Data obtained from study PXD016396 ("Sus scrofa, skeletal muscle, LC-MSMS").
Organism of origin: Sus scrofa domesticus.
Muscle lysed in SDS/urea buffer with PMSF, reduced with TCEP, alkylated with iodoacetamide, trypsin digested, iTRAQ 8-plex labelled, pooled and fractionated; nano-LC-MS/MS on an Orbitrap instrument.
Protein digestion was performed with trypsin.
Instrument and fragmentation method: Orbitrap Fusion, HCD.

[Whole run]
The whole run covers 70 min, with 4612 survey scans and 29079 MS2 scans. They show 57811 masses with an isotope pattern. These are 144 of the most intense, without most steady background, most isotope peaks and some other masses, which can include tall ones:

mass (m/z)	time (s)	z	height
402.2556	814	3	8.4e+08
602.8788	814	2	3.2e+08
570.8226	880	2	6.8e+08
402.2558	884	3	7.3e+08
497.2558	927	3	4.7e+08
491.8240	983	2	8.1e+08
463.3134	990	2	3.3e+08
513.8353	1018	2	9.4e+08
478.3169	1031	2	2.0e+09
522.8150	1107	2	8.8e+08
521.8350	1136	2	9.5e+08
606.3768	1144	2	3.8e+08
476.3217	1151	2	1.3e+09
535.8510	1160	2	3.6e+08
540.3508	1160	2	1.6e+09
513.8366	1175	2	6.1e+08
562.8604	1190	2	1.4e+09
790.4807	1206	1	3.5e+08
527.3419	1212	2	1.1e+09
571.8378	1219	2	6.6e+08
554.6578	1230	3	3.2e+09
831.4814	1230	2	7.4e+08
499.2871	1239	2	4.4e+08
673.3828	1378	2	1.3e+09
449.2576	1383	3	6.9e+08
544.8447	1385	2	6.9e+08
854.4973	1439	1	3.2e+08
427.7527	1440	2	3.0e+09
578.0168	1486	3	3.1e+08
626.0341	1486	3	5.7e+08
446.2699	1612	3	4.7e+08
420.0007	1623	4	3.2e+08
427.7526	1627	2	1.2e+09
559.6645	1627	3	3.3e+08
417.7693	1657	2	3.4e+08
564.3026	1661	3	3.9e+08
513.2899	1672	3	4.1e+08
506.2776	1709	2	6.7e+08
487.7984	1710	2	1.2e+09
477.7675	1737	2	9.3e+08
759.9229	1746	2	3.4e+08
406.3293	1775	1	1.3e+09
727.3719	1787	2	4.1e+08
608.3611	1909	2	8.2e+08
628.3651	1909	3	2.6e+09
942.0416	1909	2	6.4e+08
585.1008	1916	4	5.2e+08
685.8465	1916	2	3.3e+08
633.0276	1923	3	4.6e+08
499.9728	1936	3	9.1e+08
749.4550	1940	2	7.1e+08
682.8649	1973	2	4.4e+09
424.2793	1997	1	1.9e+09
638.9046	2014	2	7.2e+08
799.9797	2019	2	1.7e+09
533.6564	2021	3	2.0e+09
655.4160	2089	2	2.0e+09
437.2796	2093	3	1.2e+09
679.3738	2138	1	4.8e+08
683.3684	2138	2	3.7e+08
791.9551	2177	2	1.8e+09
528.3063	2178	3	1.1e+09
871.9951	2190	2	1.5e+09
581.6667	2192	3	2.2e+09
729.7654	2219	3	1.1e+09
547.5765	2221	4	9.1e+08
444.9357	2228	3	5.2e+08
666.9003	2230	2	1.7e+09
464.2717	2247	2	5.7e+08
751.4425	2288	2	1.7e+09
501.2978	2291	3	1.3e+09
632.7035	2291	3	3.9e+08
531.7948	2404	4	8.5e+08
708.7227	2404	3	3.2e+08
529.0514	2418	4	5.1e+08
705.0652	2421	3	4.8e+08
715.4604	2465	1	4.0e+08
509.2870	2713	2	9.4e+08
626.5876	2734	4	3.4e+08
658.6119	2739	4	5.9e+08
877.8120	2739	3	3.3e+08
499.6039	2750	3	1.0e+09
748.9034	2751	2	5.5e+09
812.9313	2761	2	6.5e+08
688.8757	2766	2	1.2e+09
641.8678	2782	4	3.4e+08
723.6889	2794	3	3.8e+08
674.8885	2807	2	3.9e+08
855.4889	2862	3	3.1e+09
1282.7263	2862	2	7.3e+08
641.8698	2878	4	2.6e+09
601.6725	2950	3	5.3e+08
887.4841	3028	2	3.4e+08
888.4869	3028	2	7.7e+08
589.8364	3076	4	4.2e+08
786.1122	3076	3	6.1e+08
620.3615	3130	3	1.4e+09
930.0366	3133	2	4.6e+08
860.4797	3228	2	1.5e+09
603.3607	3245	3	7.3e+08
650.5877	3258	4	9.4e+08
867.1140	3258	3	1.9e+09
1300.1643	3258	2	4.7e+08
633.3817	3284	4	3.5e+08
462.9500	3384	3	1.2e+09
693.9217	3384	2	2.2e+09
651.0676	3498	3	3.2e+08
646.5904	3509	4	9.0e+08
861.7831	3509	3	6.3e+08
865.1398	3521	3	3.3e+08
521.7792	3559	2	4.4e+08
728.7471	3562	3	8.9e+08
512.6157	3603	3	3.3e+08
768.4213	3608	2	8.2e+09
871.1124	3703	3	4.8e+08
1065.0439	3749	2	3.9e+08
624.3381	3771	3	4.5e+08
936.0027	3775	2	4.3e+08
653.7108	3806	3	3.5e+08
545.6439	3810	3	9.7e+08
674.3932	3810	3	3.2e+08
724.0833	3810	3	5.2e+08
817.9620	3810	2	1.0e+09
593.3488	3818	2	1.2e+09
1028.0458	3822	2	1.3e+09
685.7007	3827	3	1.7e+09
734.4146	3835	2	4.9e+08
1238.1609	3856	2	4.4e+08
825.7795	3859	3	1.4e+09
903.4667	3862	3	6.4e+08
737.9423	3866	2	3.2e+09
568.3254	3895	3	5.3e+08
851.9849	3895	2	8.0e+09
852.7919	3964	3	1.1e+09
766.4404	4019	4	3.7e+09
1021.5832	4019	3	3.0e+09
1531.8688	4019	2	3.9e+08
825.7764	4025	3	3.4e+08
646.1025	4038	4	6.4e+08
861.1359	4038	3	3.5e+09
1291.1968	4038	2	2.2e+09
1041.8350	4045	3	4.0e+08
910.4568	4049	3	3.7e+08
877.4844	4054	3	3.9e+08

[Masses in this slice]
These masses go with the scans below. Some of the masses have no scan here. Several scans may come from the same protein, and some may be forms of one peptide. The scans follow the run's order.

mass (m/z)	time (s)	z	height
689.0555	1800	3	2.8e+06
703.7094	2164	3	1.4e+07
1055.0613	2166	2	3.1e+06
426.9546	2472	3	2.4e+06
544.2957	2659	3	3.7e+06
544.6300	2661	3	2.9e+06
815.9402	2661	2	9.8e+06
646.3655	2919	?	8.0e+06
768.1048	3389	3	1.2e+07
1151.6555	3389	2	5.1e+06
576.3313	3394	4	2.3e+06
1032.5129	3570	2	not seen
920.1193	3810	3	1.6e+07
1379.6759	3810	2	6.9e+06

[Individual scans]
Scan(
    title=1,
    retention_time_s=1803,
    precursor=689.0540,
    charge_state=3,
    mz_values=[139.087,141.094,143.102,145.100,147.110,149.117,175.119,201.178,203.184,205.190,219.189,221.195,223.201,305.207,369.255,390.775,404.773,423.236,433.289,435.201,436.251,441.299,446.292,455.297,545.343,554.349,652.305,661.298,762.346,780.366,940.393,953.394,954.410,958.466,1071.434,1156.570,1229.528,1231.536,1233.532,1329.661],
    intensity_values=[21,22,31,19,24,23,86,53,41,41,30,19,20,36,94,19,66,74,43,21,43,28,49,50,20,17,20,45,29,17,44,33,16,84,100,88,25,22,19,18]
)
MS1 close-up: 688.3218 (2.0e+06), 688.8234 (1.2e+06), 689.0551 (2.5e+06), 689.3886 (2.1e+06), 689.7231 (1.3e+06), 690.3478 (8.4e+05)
Rank 1: (itraq8)-K(itraq8)ATPTPVTPEMER
Confidence: firm
Annotated peaks: 175.119 [y1], 369.255 [b1^2], 404.773 [b2^2], 435.201 [y3], 446.292 [b3-H2O^2], 455.297 [b3^2], 545.343 [b5-H2O^2], 554.349 [b5^2], 661.298 [y5], 762.346 [y6], 958.466 [y8], 1156.570 [y10]

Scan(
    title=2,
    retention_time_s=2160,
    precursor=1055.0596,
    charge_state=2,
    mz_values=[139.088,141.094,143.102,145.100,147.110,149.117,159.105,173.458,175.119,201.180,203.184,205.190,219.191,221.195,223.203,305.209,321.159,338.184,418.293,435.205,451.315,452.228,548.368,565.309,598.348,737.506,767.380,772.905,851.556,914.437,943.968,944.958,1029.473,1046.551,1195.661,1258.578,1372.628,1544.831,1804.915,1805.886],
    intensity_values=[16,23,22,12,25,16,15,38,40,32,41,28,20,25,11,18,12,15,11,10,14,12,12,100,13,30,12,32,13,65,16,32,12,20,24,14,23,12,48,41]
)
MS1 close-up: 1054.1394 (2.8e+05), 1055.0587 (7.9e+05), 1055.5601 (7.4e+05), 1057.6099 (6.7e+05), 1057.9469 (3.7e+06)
Rank 1: (itraq8)-K(itraq8)NTQDFSDINYR
Confidence: firm
Annotated peaks: 175.119 [y1], 321.159 [y2-NH3], 338.184 [y2], 435.205 [y3-NH3], 452.228 [y3], 565.309 [y4], 737.506 [b1], 767.380 [y6], 772.905 [b8^2], 851.556 [b2], 914.437 [y7], 1029.473 [y8], 1046.551 [p-NH3^2], 1258.578 [y10], 1372.628 [y11], 1544.831 [b8]

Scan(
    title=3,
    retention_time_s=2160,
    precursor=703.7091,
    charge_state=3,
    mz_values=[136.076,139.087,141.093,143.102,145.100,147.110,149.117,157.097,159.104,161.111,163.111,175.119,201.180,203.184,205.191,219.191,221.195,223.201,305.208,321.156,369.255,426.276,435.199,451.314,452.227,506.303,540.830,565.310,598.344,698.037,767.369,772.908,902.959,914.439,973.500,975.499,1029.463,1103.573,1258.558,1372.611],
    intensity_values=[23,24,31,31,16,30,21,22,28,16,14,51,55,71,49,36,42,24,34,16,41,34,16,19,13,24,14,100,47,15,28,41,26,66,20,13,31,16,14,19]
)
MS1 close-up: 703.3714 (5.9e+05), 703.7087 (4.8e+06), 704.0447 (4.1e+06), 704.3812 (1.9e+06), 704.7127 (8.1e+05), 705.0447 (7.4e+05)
Same neutral mass as scan 2, at another charge and at about the same time. The peaks in common include scan 2's y1, y3, y4, y6, y7, y8, y10 and y11.
Rank 1: (itraq8)-K(itraq8)NTQDFSDINYR
Confidence: firm
Annotated peaks: 136.076 [immonium Y], 175.119 [y1], 321.156 [y2-NH3], 369.255 [b1^2], 426.276 [b2^2], 435.199 [y3-NH3], 452.227 [y3], 540.830 [b4^2], 565.310 [y4], 598.344 [b5^2], 698.037 [p-NH3^3], 767.369 [y6], 772.908 [b8^2], 914.439 [y7], 1029.463 [y8], 1258.558 [y10], 1372.611 [y11]

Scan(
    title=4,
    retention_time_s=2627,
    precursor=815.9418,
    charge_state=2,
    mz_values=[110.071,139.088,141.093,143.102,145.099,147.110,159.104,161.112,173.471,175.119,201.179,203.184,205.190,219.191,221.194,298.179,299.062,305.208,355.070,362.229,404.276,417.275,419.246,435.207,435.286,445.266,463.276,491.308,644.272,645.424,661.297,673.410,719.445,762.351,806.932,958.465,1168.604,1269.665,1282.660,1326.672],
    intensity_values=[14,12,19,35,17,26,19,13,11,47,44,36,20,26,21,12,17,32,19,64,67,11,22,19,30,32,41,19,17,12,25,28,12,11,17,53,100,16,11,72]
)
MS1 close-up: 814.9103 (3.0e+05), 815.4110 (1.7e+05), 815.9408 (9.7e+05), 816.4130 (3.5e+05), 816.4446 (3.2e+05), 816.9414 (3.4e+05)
Rank 1: (itraq8)-GTPLPVTPEMER
Confidence: firm
Annotated peaks: 175.119 [y1], 362.229 [b1], 435.207 [y3], 435.286 [a2], 445.266 [b2-H2O], 463.276 [b2], 644.272 [y5-NH3], 645.424 [a4], 661.297 [y5], 673.410 [b4], 762.351 [y6], 806.932 [p-H2O^2], 958.465 [y8], 1168.604 [y10], 1269.665 [y11]

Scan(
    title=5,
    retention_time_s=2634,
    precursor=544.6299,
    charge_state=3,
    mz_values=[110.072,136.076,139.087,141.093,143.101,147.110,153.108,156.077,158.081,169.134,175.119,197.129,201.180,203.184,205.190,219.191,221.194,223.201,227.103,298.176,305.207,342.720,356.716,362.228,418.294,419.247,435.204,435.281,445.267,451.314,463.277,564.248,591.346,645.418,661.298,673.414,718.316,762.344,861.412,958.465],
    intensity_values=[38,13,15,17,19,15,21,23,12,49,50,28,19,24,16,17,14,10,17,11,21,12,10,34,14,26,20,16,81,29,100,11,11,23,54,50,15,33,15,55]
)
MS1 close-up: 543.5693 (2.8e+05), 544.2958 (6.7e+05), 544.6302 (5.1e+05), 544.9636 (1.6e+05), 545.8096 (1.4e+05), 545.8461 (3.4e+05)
Rank 1: (itraq8)-GTPLPVTPEMER picked at isotope +1
Confidence: firm
Annotated peaks: 169.134 [int PV-CO], 175.119 [y1], 197.129 [int PV], 227.103 [int PE], 298.176 [int PVT], 362.228 [b1], 435.204 [y3], 435.281 [a2], 445.267 [b2-H2O], 463.277 [b2], 564.248 [y4], 661.298 [y5], 673.414 [b4], 762.344 [y6], 861.412 [y7], 958.465 [y8]

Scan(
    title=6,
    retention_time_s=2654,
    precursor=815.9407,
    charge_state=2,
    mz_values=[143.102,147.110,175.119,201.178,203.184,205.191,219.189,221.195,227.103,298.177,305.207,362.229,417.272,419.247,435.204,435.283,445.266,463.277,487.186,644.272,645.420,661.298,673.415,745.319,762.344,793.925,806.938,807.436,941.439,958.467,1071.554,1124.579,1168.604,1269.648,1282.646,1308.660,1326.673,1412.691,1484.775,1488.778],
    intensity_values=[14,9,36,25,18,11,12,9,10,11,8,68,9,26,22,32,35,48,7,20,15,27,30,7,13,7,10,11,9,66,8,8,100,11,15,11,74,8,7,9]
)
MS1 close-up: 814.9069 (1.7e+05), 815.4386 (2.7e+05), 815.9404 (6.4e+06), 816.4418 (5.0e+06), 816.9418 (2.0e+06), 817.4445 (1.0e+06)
Same precursor as scan 4 and at about the same time. Recurring here: scan 4's b4, y1, y3, y5, y6, y8, y10 and y11.
Rank 1: (itraq8)-GTPLPVTPEMER
Confidence: firm
Annotated peaks: 175.119 [y1], 227.103 [int PE], 298.177 [int PVT], 362.229 [b1], 435.204 [y3], 435.283 [a2], 445.266 [b2-H2O], 463.277 [b2], 487.186 [int PEME], 644.272 [y5-NH3], 645.420 [a4], 661.298 [y5], 673.415 [b4], 745.319 [y6-NH3], 762.344 [y6], 806.938 [p-H2O^2], 807.436 [p-NH3^2], 941.439 [y8-NH3], 958.467 [y8], 1071.554 [y9], 1168.604 [y10], 1269.648 [y11]

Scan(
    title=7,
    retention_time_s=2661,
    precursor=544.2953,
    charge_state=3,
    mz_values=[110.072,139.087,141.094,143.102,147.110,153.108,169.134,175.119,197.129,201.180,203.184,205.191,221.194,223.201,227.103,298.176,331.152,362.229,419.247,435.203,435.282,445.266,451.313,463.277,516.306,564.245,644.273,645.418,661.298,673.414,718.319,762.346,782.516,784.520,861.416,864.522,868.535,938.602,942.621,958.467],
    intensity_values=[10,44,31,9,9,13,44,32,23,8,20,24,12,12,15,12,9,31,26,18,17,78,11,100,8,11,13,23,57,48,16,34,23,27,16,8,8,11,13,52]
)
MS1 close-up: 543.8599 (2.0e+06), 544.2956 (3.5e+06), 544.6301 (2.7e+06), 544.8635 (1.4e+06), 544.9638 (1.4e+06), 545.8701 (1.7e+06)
Same neutral mass as scan 6, at another charge and at about the same time. The peaks in common include scan 6's b2, b4, y1, y3, y5, y6 and y8.
Rank 1: (itraq8)-GTPLPVTPEMER
Confidence: firm
Annotated peaks: 169.134 [int PV-CO], 175.119 [y1], 197.129 [int PV], 227.103 [int PE], 298.176 [int PVT], 331.152 [y5^2], 435.203 [y3], 435.282 [a2], 445.266 [b2-H2O], 463.277 [b2], 564.245 [y4], 644.273 [y5-NH3], 661.298 [y5], 673.414 [b4], 762.346 [y6], 861.416 [y7], 958.467 [y8]

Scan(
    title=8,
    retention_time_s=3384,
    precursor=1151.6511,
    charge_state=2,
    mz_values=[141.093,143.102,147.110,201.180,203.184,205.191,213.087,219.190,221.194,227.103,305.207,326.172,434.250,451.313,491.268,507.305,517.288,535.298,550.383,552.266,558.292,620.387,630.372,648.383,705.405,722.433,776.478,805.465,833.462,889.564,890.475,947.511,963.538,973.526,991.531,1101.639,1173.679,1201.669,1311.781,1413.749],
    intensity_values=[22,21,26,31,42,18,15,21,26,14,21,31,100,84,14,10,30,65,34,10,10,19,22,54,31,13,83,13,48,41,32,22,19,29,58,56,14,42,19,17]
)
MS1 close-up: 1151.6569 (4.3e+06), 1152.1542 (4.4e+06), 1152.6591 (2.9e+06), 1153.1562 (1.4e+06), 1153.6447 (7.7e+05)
Rank 1: (itraq8)-ETIGQGTPIPDLPEVK(itraq8)
Confidence: firm
Annotated peaks: 213.087 [int PD], 227.103 [int PE], 326.172 [int IPD], 434.250 [b1], 451.313 [y1], 507.305 [a2], 517.288 [b2-H2O], 535.298 [b2], 550.383 [y2], 552.266 [int PDLPE], 620.387 [a3], 630.372 [b3-H2O], 648.383 [b3], 705.405 [b4], 776.478 [y4], 805.465 [a5], 833.462 [b5], 889.564 [y5], 890.475 [b6], 963.538 [a7], 973.526 [b7-H2O], 991.531 [b7], 1101.639 [y7], 1173.679 [a9], 1201.669 [b9], 1311.781 [y9], 1413.749 [b11]

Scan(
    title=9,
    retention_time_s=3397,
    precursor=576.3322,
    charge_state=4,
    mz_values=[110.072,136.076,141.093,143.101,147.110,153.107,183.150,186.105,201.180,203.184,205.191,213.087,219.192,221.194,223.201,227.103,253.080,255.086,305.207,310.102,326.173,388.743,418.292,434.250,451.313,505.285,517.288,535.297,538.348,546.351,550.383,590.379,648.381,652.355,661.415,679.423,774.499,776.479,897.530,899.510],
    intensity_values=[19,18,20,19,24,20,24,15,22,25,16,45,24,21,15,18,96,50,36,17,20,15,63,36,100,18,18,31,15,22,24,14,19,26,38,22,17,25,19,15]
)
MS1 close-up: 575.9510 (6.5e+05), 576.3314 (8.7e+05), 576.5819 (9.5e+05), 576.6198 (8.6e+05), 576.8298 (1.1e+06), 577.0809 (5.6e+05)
Same neutral mass as scan 8, at another charge and at about the same time. Shared peaks include that scan's b1, b2, b3, y1, y2 and y4.
Rank 1: (itraq8)-ETIGQGTPIPDLPEVK(itraq8)
Confidence: good
Annotated peaks: 388.743 [y4^2], 434.250 [b1], 451.313 [y1], 517.288 [b2-H2O], 535.297 [b2], 550.383 [y2], 648.381 [b3], 661.415 [y3-H2O], 679.423 [y3], 776.479 [y4]

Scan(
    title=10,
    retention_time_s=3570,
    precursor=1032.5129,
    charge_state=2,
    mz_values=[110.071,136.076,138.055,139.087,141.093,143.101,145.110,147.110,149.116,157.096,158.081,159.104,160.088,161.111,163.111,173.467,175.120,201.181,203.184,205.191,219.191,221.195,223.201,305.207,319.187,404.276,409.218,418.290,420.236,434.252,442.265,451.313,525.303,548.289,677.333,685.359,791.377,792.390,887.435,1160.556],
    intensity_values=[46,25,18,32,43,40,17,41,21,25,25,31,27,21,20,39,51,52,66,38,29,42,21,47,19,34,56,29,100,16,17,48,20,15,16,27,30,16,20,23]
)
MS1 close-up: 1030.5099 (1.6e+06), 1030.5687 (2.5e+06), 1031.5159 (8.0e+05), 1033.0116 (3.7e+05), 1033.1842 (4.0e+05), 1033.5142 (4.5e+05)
Rank 1: (itraq8)-N(deam)QENISSVLYSDSFR
Confidence: firm
Annotated peaks: 136.076 [immonium Y], 175.120 [y1], 409.218 [y3], 420.236 [b1], 548.289 [b2], 677.333 [b3], 791.377 [b4], 887.435 [y7], 1160.556 [y10]

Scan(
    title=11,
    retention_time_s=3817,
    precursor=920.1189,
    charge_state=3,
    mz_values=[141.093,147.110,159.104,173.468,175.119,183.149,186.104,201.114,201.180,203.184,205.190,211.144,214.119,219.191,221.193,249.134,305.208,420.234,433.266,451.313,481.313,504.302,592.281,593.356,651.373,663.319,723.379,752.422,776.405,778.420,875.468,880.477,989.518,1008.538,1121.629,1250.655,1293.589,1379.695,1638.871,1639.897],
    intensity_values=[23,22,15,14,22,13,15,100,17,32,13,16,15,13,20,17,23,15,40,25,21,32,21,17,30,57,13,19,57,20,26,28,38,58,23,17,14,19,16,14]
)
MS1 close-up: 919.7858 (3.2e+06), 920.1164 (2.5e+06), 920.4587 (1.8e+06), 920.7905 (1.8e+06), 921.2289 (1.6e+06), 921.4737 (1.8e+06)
Rank 1: (itraq8)-DGDAIVNVQAIDEGWM(ox)YGTVQR picked at isotope +1
Confidence: fair
Lower-ranked matches: (itraq8)-DGDAIVNVQAIDEGW(ox)MYGTVQR picked at isotope +1 (speculative)
These differ only in where the modification sits.
Annotated peaks, assuming the first: 175.119 [y1], 305.208 [intact tag], 420.234 [b1], 592.281 [b3], 663.319 [b4], 723.379 [y6], 776.405 [b5], 875.468 [b6], 989.518 [b7]

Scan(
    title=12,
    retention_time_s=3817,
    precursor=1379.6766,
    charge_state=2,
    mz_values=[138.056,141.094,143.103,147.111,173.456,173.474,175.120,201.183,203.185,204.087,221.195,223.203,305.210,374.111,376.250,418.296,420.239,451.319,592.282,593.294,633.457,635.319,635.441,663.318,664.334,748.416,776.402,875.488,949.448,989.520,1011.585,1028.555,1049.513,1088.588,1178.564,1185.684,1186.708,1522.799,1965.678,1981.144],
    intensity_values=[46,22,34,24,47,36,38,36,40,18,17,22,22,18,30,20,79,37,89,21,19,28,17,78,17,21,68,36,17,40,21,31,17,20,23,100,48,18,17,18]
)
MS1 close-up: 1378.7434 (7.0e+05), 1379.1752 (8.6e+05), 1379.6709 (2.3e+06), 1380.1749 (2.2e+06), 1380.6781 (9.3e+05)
Rank 1: (itraq8)-DGDAIVNVQAIDEGWM(ox)YGTVQR picked at isotope +1
Confidence: fair
Lower-ranked matches: (itraq8)-DGDAIVNVQAIDEGW(ox)MYGTVQR picked at isotope +1 (speculative)
These differ only in where the modification sits.
Annotated peaks, assuming the first: 175.120 [y1], 305.210 [intact tag], 420.239 [b1], 592.282 [b3], 663.318 [b4], 748.416 [a5], 776.402 [b5], 875.488 [b6], 989.520 [b7], 1049.513 [y9-CH4SO], 1088.588 [b8], 1178.564 [y10-CH4SO]

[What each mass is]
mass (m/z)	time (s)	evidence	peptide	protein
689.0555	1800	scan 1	(itraq8)-K(itraq8)ATPTPVTPEMER	Nebulin isoform 3 (A0A481BBQ7)
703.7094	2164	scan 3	(itraq8)-K(itraq8)NTQDFSDINYR	Nebulin isoform 3 (A0A481BBQ7)
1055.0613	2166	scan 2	(itraq8)-K(itraq8)NTQDFSDINYR	Nebulin isoform 3 (A0A481BBQ7)
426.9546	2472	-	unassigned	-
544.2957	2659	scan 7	(itraq8)-GTPLPVTPEMER	Nebulin isoform 3 (A0A481BBQ7)
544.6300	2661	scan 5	(itraq8)-GTPLPVTPEMER picked at isotope +1	Nebulin isoform 3 (A0A481BBQ7)
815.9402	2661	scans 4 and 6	(itraq8)-GTPLPVTPEMER	Nebulin isoform 3 (A0A481BBQ7)
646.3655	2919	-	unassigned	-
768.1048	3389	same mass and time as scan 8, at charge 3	(itraq8)-ETIGQGTPIPDLPEVK(itraq8)	Nebulin isoform 3 (A0A481BBQ7)
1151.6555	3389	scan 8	(itraq8)-ETIGQGTPIPDLPEVK(itraq8)	Nebulin isoform 3 (A0A481BBQ7)
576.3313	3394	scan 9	(itraq8)-ETIGQGTPIPDLPEVK(itraq8)	Nebulin isoform 3 (A0A481BBQ7)
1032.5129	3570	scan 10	(itraq8)-N(deam)QENISSVLYSDSFR	Nebulin isoform 3 (A0A481BBQ7)
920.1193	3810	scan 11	(itraq8)-DGDAIVNVQAIDEGWM(ox)YGTVQR picked at isotope +1 (site uncertain)	Nebulin isoform 3 (A0A481BBQ7)
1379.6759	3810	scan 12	(itraq8)-DGDAIVNVQAIDEGWM(ox)YGTVQR picked at isotope +1 (site uncertain)	Nebulin isoform 3 (A0A481BBQ7)

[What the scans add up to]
- Scans 1, 2, 3, 4, 5, 6, 7, 8, 9, 10, 11 and 12: 6 peptides of Nebulin isoform 3 (A0A481BBQ7). These scans cover residues 6160-6175, 6258-6269, 6412-6424, 6428-6442, 6498-6509 and 6668-6689 of its 6704 residues.